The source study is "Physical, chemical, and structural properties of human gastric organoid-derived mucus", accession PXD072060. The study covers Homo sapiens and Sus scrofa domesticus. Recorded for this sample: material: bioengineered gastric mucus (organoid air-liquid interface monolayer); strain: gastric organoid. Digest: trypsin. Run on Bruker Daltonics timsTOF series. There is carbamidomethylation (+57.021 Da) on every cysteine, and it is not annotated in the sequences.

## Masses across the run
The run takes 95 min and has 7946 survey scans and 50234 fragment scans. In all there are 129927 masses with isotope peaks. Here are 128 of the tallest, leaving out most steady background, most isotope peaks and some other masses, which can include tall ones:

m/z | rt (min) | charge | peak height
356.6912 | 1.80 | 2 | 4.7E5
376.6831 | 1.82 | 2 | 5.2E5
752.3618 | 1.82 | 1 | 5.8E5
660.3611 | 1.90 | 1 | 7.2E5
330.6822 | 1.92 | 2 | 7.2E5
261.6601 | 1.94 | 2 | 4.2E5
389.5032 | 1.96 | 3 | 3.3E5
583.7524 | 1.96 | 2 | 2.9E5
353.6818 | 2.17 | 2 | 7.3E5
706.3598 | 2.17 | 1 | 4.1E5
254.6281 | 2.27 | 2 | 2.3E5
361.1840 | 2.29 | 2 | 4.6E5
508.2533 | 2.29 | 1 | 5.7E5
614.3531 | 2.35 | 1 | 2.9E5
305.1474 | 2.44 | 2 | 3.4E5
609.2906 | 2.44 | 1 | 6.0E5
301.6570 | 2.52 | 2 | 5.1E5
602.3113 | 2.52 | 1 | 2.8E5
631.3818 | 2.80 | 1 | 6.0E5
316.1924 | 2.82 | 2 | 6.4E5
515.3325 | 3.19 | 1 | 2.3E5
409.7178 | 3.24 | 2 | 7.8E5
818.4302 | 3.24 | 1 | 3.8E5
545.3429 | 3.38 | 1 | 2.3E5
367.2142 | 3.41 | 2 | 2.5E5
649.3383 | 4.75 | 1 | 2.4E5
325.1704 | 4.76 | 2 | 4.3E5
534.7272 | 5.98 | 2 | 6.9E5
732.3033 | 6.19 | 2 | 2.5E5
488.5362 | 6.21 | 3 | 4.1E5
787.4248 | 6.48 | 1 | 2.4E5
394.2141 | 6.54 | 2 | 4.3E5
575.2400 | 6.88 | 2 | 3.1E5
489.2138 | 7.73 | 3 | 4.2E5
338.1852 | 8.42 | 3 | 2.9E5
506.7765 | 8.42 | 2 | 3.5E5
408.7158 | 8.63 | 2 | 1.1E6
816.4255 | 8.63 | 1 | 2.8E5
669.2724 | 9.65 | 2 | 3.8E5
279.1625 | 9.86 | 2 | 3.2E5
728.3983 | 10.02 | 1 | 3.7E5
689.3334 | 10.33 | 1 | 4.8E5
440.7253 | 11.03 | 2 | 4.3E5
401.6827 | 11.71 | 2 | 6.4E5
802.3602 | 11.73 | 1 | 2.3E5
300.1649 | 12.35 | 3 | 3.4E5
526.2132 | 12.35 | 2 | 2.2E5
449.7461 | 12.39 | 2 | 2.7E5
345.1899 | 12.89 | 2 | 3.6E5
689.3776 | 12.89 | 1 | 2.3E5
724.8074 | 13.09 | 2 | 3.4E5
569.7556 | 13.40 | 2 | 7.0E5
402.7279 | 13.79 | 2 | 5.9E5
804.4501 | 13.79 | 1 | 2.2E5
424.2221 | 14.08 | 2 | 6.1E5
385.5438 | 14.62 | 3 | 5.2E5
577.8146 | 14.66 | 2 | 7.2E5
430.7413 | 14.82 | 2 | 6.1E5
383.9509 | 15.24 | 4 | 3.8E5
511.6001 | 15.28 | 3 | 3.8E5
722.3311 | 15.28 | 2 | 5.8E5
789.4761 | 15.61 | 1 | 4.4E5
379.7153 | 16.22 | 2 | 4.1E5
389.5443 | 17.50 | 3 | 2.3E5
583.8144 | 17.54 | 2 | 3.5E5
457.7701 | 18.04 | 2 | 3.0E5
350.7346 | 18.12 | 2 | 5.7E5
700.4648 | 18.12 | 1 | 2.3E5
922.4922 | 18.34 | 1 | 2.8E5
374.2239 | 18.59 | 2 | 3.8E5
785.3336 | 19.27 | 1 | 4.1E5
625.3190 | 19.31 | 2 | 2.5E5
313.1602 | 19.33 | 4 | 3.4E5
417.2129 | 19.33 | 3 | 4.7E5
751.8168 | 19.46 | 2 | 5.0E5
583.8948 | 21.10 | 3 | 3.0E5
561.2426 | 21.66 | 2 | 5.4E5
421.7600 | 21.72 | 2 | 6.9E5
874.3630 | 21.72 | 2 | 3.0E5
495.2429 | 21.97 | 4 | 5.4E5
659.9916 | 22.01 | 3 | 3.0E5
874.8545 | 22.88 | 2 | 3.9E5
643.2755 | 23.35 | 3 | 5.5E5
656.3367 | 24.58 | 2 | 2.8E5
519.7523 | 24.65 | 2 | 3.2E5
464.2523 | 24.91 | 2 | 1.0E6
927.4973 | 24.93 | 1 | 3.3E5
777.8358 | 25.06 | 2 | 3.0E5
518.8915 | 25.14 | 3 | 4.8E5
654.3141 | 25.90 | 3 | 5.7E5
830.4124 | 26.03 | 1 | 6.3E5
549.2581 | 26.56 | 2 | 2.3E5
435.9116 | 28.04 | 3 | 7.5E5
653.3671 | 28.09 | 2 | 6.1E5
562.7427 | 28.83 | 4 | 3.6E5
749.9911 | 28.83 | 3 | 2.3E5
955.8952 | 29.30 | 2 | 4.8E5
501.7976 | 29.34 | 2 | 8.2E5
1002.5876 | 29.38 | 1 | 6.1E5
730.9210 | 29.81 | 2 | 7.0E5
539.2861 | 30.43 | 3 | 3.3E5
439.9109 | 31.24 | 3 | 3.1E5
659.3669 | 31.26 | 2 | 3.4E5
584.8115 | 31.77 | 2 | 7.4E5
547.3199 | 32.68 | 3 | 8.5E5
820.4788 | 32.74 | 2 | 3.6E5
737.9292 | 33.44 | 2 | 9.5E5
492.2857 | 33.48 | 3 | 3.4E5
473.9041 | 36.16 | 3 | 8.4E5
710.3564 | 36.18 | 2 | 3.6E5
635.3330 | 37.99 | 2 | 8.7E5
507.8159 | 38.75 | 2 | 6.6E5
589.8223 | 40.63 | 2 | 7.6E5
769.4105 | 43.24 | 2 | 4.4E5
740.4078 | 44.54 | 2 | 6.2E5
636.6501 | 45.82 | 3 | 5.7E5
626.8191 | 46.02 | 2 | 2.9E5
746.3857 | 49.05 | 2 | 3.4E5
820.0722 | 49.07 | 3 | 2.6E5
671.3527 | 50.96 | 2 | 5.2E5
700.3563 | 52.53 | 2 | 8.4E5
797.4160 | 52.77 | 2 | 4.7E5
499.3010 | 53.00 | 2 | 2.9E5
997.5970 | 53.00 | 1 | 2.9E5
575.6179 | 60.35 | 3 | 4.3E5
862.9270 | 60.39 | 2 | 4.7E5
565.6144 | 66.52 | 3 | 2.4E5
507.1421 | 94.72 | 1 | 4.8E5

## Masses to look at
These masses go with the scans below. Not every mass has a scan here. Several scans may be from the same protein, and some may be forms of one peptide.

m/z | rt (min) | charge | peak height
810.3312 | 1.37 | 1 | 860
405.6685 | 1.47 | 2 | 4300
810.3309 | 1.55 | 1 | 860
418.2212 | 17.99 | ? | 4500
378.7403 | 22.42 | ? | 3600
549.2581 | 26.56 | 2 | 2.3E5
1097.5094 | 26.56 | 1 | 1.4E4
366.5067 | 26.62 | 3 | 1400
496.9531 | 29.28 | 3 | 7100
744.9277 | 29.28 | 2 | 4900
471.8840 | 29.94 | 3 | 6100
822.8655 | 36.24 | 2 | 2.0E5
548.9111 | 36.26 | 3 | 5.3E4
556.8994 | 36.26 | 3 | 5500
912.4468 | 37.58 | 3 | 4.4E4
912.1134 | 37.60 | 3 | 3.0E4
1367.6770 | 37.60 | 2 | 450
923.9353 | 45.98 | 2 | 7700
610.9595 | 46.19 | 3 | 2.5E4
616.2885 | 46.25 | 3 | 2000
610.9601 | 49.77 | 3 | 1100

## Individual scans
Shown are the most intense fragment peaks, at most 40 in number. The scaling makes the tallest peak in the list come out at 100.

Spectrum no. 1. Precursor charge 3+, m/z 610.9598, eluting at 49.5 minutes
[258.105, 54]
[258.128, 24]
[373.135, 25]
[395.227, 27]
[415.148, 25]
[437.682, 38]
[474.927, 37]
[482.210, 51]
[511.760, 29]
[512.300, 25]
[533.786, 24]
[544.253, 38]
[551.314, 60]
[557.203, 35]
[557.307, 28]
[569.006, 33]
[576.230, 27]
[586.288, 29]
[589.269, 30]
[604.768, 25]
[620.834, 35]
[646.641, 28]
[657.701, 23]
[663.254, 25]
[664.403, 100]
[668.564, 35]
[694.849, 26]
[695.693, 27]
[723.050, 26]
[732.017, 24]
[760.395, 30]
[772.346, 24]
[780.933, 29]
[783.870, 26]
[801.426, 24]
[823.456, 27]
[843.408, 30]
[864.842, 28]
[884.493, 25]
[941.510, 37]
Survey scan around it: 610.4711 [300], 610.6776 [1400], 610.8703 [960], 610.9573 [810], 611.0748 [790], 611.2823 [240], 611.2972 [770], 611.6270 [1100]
Interpretation: GEADAMSLDGGYIYIAGK, 45% or GEADAMSLDGGYLYIAGK, 45%
Source protein: Serotransferrin (TF, Q29443, Bos taurus), a common contaminant
Fragment ions for the first candidate:
258.105: b3
373.135: b4
551.314: y5
557.203: b6-H2O
664.403: y6
884.493: y8
941.510: y9

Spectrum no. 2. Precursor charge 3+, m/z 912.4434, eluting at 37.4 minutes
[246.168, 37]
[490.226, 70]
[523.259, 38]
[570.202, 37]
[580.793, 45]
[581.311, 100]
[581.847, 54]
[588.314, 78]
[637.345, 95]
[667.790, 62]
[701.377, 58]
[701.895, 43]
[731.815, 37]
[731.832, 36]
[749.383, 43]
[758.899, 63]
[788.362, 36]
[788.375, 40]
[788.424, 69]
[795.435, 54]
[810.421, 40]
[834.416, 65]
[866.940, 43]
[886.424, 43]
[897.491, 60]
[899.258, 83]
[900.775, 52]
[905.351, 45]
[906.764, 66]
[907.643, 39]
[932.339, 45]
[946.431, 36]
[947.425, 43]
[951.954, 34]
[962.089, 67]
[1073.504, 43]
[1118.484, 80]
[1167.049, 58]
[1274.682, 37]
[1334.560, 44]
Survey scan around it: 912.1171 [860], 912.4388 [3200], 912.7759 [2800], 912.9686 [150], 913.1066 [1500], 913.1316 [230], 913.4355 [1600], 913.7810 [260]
Interpretation: unassigned

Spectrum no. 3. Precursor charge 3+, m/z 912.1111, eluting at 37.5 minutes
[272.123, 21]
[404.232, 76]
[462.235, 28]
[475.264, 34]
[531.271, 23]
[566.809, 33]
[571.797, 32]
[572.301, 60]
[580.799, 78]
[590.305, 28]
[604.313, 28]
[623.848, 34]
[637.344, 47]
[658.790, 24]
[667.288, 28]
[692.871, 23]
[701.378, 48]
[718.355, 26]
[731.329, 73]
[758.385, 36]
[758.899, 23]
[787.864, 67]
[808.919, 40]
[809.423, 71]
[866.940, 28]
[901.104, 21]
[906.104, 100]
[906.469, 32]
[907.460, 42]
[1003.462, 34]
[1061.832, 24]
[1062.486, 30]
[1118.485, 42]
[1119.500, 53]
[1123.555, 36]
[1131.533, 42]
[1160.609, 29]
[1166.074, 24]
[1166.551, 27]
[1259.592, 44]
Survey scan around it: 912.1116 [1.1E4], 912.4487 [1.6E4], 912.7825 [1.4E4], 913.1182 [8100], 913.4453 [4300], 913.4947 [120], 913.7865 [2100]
Interpretation: GDVAFVKDQTVIQNTDGNNNEAWAK, 99%
Source protein: Serotransferrin (TF, Q29443, Bos taurus), a common contaminant
Fragment ions:
272.123: b3
404.232: y3
475.264: y4
531.271: b10++
571.797: b11-H2O++
580.799: b11++
604.313: y5
637.344: b12++
658.790: y12-NH3++
667.288: y12++
692.871: b13-NH3++
701.378: b13++
718.355: y6
731.329: y13++
758.385: b14++
787.864: y14++
808.919: b15++
809.423: b15++ M+1
906.104: precursor-H2O+++
1003.462: y9
1118.485: y10
1160.609: b11

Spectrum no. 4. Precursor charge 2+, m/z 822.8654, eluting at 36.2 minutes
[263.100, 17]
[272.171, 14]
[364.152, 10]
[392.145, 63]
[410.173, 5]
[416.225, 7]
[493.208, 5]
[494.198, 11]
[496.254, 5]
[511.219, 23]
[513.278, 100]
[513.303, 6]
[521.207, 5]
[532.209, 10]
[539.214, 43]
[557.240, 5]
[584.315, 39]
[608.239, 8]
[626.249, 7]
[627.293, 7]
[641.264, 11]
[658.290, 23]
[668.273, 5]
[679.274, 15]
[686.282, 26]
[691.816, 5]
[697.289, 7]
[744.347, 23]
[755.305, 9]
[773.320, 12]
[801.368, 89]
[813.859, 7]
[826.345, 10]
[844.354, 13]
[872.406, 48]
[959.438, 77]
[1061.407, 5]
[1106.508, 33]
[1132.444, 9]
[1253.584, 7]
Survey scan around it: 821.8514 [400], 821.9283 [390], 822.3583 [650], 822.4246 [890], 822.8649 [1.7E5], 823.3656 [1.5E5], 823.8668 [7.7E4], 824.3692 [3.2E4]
Interpretation: FDEFFSAGCAPGSPR, 99%
Source protein: Serotransferrin (TF, Q29443, Bos taurus), a common contaminant
Fragment ions:
263.100: b2
272.171: y2
364.152: a3
392.145: b3
416.225: y4
496.254: y5-NH3
511.219: a4
513.278: y5
521.207: b4-H2O
539.214: b4
584.315: y6
627.293: y12++
658.290: a5
668.273: b5-H2O
686.282: b5
691.816: y13++
744.347: y7
755.305: b6-H2O
773.320: b6
801.368: y8
813.859: precursor-H2O++
826.345: b7-H2O
844.354: b7
872.406: y9
959.438: y10
1061.407: b9
1106.508: y11
1132.444: b10
1253.584: y12

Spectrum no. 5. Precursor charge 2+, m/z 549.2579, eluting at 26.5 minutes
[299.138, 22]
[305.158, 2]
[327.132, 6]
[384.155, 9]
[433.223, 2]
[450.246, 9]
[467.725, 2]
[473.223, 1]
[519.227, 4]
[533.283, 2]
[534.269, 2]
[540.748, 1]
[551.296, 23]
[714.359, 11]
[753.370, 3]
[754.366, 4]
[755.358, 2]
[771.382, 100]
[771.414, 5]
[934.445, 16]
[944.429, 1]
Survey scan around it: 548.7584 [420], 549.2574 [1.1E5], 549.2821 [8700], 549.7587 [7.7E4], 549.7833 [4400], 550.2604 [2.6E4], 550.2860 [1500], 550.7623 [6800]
Interpretation: YYGYTGAFR, 99%
Source protein: Serotransferrin (TF, Q29443, Bos taurus) (or a close relative), a common contaminant
Fragment ions:
299.138: a2
305.158: y2-NH3
327.132: b2
384.155: b3
433.223: y4-NH3
450.246: y4
467.725: y8++
533.283: y5-H2O
534.269: y5-NH3
540.748: precursor-NH3++
551.296: y5
714.359: y6
753.370: y7-H2O
771.382: y7
934.445: y8

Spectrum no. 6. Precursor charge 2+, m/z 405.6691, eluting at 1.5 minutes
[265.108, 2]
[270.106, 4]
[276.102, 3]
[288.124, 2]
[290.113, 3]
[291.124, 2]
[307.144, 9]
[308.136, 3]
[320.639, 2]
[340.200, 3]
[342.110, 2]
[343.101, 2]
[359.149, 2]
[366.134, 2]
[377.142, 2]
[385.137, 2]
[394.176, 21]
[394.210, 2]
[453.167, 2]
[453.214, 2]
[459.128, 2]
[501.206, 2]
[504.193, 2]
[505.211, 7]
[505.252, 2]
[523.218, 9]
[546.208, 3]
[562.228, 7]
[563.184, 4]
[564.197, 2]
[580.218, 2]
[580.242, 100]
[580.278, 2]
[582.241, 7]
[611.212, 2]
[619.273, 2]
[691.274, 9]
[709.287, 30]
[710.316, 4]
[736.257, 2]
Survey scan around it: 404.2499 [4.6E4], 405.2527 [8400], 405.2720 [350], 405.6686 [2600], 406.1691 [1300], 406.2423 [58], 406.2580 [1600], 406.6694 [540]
Interpretation: TEGESCK, 99%
Source protein: Serotransferrin (TF, Q29443, Bos taurus), a common contaminant
Fragment ions:
270.106: b3-H2O
288.124: b3
290.113: y2-NH3
307.144: y2
377.142: y3-NH3
394.176: y3
504.193: b5
505.211: y4-H2O
523.218: y4
562.228: y5-H2O
580.242: y5
691.274: y6-H2O
709.287: y6

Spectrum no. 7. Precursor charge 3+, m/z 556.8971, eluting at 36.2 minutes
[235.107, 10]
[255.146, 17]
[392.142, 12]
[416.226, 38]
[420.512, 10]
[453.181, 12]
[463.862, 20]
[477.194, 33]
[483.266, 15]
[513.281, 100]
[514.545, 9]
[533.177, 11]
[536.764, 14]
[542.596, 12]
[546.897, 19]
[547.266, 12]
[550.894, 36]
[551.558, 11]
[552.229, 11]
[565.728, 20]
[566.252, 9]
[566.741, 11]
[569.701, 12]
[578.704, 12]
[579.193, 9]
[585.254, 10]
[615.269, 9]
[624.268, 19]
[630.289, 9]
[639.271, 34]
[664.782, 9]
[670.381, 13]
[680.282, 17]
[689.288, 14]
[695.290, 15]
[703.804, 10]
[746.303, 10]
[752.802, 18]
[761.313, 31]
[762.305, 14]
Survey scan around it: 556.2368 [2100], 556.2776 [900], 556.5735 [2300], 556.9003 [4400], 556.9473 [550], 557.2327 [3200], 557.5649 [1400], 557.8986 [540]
Interpretation: none found

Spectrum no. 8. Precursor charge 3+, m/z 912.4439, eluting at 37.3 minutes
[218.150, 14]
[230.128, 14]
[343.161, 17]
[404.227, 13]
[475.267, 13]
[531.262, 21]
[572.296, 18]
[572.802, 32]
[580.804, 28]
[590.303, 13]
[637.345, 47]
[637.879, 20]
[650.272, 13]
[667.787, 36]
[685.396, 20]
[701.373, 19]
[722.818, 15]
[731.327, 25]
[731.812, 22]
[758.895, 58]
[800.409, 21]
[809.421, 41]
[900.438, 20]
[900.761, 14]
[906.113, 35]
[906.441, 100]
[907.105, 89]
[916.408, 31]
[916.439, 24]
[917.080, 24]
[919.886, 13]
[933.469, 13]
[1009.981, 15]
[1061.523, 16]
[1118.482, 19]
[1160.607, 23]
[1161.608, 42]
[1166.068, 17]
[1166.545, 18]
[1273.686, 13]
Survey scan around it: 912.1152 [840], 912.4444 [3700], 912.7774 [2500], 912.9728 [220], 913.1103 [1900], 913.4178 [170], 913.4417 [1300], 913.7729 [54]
Interpretation: GDVAFVKDQTVIQNTDGNNNEAWAK at M+1, 70% or GDVAFVKDQTVIQN(deam)TDGNNNEAWAK, 15%
Source protein: Serotransferrin (TF, Q29443, Bos taurus), a common contaminant
Fragment ions for the first candidate:
218.150: y2
343.161: b4
404.227: y3
475.267: y4
531.262: b10++
572.296: b11-NH3++
572.802: b11-NH3++ M+1
580.804: b11++
637.345: b12++
701.373: b13++
722.818: y13-NH3++
731.327: y13++
800.409: b15-NH3++
906.113: precursor-H2O+++
906.441: precursor-NH3+++
1061.523: b10
1118.482: y10
1160.607: b11
1161.608: b11 M+1
1166.068: b22++
1273.686: b12

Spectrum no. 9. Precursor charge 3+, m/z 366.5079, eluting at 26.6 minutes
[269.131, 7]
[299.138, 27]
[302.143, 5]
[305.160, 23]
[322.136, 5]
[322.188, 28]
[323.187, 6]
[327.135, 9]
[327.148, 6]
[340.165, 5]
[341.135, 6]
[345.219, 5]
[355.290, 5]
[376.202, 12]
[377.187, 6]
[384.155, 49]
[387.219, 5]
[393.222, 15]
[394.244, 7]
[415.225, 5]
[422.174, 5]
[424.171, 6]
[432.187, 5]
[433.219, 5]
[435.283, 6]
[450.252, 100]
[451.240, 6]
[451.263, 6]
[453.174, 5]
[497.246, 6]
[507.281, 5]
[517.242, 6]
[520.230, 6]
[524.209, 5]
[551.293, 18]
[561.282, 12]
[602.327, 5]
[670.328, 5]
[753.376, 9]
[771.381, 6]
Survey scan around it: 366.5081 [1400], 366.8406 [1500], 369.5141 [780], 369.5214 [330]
Same neutral mass as scan 5, at another charge and at about the same time. The peaks in common include that scan's b2, b3, y4, y5 and y7.
Interpretation: YYGYTGAFR, 99%
Source protein: Serotransferrin (TF, Q29443, Bos taurus) (or a close relative), a common contaminant
Fragment ions:
299.138: a2
305.160: y2-NH3
322.188: y2
327.135: b2
376.202: y3-NH3
377.187: y7-H2O++
384.155: b3
393.222: y3
433.219: y4-NH3
450.252: y4
551.293: y5
753.376: y7-H2O
771.381: y7

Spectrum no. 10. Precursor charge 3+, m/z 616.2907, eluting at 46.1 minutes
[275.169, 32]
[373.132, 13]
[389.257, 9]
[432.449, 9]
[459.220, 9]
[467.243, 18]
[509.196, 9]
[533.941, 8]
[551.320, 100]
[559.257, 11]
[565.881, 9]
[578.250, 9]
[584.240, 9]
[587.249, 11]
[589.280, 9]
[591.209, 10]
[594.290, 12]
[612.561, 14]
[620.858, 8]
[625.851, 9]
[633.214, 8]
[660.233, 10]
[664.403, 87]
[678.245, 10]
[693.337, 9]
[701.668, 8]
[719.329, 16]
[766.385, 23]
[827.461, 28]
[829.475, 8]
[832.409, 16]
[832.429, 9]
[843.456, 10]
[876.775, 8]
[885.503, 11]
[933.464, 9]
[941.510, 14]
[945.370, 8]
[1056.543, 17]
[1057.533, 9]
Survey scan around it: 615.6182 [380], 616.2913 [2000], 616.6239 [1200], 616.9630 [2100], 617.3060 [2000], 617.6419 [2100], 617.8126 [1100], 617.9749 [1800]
Interpretation: GEADAM(ox)SLDGGYIYIAGK, 50% or GEADAM(ox)SLDGGYLYIAGK, 50%
Source protein: Serotransferrin (TF, Q29443, Bos taurus), a common contaminant
Fragment ions for the first candidate:
275.169: y3
373.132: b4
551.320: y5
591.209: b6
660.233: b7-H2O
664.403: y6
678.245: b7
693.337: y13-H2O++
827.461: y7
941.510: y9
945.370: b10-H2O
1056.543: y10

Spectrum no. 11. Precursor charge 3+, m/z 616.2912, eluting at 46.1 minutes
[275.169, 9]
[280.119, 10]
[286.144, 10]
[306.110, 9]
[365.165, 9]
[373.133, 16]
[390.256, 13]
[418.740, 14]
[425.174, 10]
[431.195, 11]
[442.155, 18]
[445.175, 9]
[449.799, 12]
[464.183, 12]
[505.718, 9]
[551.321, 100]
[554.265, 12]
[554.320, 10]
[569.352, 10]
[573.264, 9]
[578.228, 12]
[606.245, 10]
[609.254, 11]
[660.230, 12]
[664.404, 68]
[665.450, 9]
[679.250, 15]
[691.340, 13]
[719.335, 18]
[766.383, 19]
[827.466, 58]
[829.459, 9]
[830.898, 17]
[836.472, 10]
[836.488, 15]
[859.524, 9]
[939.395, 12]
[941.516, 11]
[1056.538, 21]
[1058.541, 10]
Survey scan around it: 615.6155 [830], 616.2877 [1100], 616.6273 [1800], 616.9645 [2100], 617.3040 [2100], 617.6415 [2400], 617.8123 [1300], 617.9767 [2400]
Interpretation: GEADAM(ox)SLDGGYIYIAGK, 45% or GEADAM(ox)SLDGGYLYIAGK, 45%
Source protein: Serotransferrin (TF, Q29443, Bos taurus), a common contaminant
Fragment ions for the first candidate:
275.169: y3
306.110: int(AM(ox)S)
373.133: b4
551.321: y5
554.265: y16+++
660.230: b7-H2O
664.404: y6
827.466: y7
830.898: y16++
941.516: y9
1056.538: y10

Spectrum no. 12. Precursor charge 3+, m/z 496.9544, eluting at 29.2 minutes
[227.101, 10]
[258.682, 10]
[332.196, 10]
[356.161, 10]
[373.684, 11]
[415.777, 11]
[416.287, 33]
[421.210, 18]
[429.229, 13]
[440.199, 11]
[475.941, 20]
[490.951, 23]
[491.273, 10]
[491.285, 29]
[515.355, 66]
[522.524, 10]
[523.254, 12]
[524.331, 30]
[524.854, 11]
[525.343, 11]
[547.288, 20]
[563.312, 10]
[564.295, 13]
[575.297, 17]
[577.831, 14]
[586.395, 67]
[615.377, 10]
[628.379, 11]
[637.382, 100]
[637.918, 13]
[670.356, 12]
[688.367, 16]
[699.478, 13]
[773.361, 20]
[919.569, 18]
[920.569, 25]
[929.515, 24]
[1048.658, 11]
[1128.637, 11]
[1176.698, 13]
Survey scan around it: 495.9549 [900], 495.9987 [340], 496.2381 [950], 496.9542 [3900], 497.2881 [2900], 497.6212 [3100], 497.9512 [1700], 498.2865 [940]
Interpretation: NTPEKGYLAVAVVK, 99%
Source protein: Serotransferrin (TF, Q29443, Bos taurus), a common contaminant
Fragment ions:
227.101: int(PE)
416.287: y4
490.951: precursor-H2O+++
491.273: precursor-NH3+++
491.285: precursor-H2O+++ M+1
515.355: y5
524.331: y10++
564.295: b11-NH3++
586.395: y6
628.379: y12-H2O++
637.382: y12++
688.367: int(PEKGYL)
699.478: y7
919.569: y9
1176.698: y11

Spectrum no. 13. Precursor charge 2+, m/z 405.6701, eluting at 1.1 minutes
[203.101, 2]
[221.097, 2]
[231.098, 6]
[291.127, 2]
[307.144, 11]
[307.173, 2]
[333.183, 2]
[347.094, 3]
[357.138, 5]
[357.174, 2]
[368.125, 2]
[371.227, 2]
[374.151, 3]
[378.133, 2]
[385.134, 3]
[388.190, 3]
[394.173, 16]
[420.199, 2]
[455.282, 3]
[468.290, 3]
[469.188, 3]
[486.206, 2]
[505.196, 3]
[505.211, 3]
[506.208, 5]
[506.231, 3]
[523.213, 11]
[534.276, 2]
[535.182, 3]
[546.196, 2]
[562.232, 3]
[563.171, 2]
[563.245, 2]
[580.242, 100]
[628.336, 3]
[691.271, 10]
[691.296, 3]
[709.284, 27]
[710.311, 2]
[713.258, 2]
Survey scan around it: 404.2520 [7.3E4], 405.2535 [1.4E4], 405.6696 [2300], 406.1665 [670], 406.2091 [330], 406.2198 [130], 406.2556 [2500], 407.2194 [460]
The same precursor as scan 6 and at about the same time. Recurring here: that scan's y2, y3, y4, y5 and y6.
Interpretation: TEGESCK, 99%
Source protein: Serotransferrin (TF, Q29443, Bos taurus), a common contaminant
Fragment ions:
203.101: a2
231.098: b2
307.144: y2
394.173: y3
505.211: y4-H2O
523.213: y4
562.232: y5-H2O
580.242: y5
691.271: y6-H2O
709.284: y6

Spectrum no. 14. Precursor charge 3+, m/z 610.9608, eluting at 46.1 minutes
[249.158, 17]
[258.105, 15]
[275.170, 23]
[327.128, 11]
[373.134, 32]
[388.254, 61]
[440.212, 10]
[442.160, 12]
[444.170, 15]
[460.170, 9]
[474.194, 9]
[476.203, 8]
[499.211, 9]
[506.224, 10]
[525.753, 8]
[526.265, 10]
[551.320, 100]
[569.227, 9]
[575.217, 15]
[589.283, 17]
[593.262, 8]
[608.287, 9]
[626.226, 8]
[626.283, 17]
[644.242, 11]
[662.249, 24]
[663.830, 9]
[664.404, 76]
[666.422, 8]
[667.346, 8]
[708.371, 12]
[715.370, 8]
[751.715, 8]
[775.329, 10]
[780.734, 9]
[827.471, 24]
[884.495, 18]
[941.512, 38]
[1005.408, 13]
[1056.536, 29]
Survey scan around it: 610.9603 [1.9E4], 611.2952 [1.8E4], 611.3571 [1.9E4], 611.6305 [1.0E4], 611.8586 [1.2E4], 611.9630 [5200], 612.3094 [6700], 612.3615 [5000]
Interpretation: GEADAMSLDGGYIYIAGK, 50% or GEADAMSLDGGYLYIAGK, 50%
Source protein: Serotransferrin (TF, Q29443, Bos taurus), a common contaminant
Fragment ions for the first candidate:
258.105: b3
275.170: y3
373.134: b4
388.254: y4
444.170: b5
551.320: y5
575.217: b6
644.242: b7-H2O
662.249: b7
664.404: y6
775.329: b8
827.471: y7
884.495: y8
941.512: y9
1056.536: y10

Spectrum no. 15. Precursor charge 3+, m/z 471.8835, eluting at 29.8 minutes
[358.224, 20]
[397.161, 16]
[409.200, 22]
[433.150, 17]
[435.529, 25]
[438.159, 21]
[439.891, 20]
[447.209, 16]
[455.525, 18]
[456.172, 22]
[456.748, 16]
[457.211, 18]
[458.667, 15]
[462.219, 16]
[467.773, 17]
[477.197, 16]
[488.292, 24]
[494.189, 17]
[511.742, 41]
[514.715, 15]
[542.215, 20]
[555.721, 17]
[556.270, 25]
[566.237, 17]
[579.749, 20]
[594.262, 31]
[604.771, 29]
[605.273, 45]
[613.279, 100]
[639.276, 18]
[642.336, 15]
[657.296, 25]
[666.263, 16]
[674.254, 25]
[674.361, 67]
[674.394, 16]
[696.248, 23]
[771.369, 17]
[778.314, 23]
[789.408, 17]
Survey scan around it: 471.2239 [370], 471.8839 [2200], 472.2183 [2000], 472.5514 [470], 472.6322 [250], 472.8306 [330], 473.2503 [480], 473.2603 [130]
Interpretation: TSDANINWNNLK and an aluminium ion in place of three protons (+23.958 Da), position not fixed by the fragments, 40%
Source protein: Serotransferrin (TF, Q29443, Bos taurus), a common contaminant, if the peptide is right
Fragment ions:
438.159: int(D(al)ANI)
488.292: y4
604.771: y10-NH3++
613.279: y10++
674.361: y5
771.369: y6-NH3

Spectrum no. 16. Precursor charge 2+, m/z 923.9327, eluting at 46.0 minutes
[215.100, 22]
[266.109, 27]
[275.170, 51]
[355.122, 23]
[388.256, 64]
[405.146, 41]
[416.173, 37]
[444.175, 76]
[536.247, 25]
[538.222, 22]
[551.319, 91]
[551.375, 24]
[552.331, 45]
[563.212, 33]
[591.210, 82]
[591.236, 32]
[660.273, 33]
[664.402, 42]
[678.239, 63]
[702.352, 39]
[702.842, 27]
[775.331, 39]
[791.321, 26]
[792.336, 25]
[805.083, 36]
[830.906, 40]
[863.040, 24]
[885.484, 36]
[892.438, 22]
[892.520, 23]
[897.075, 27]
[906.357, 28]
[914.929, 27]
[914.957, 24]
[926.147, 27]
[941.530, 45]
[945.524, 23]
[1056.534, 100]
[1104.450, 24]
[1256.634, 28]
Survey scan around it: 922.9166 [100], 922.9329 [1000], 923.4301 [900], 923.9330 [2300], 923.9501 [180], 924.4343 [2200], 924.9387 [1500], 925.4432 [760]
Interpretation: GEADAM(ox)SLDGGYIYIAGK, 50% or GEADAM(ox)SLDGGYLYIAGK, 50%
Source protein: Serotransferrin (TF, Q29443, Bos taurus), a common contaminant
Fragment ions for the first candidate:
275.170: y3
355.122: b4-H2O
388.256: y4
405.146: int(ADAM(ox))
444.175: b5
551.319: y5
563.212: a6
591.210: b6
664.402: y6
678.239: b7
702.352: y13++
791.321: b8
830.906: y16++
906.357: b9
914.929: precursor-H2O++
1056.534: y10
1256.634: y12

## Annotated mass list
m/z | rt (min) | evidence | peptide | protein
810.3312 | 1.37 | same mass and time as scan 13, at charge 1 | TEGESCK | TF of Bos taurus, a contaminant
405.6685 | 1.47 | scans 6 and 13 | TEGESCK | TF of Bos taurus, a contaminant
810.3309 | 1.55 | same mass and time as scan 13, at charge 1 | TEGESCK | TF of Bos taurus, a contaminant
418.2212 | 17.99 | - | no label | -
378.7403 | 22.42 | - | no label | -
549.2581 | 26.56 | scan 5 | YYGYTGAFR | TF of Bos taurus (or a close relative), a contaminant
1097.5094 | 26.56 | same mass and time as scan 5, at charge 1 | YYGYTGAFR | TF of Bos taurus (or a close relative), a contaminant
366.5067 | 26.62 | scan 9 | YYGYTGAFR | TF of Bos taurus (or a close relative), a contaminant
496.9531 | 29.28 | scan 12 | NTPEKGYLAVAVVK | TF of Bos taurus, a contaminant
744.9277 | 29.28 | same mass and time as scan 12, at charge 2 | NTPEKGYLAVAVVK | TF of Bos taurus, a contaminant
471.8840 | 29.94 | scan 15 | TSDANINWNNLK with an aluminium ion in place of three protons (+23.958 Da) (unlocalised) (only a guess) | TF of Bos taurus, a contaminant, if the peptide is right
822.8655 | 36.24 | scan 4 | FDEFFSAGCAPGSPR | TF of Bos taurus, a contaminant
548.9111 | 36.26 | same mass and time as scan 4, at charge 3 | FDEFFSAGCAPGSPR | TF of Bos taurus, a contaminant
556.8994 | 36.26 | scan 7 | no label | -
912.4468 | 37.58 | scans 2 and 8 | GDVAFVKDQTVIQNTDGNNNEAWAK at M+1 (uncertain) | TF of Bos taurus, a contaminant
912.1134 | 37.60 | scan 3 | GDVAFVKDQTVIQNTDGNNNEAWAK | TF of Bos taurus, a contaminant
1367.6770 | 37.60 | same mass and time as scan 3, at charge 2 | GDVAFVKDQTVIQNTDGNNNEAWAK | TF of Bos taurus, a contaminant
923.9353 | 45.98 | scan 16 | GEADAM(ox)SLDGGYIYIAGK (I or L uncertain) | TF of Bos taurus, a contaminant
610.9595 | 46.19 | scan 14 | GEADAMSLDGGYIYIAGK (I or L uncertain) | TF of Bos taurus, a contaminant
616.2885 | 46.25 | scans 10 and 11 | GEADAM(ox)SLDGGYIYIAGK (I or L uncertain) | TF of Bos taurus, a contaminant
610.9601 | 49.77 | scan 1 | GEADAMSLDGGYIYIAGK (I or L uncertain) | TF of Bos taurus, a contaminant

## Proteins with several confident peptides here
- Scans 1, 3, 4, 5, 6, 8, 9, 10, 11, 12, 13, 14 and 16: 6 peptides of Serotransferrin (TF, Q29443, Bos taurus), a common contaminant. These scans cover residues 406-423, 436-456, 499-513, 540-548 and 554-578 of its 704 residues. 1 of the peptides could also come from a close relative. Scan 15 may belong here too.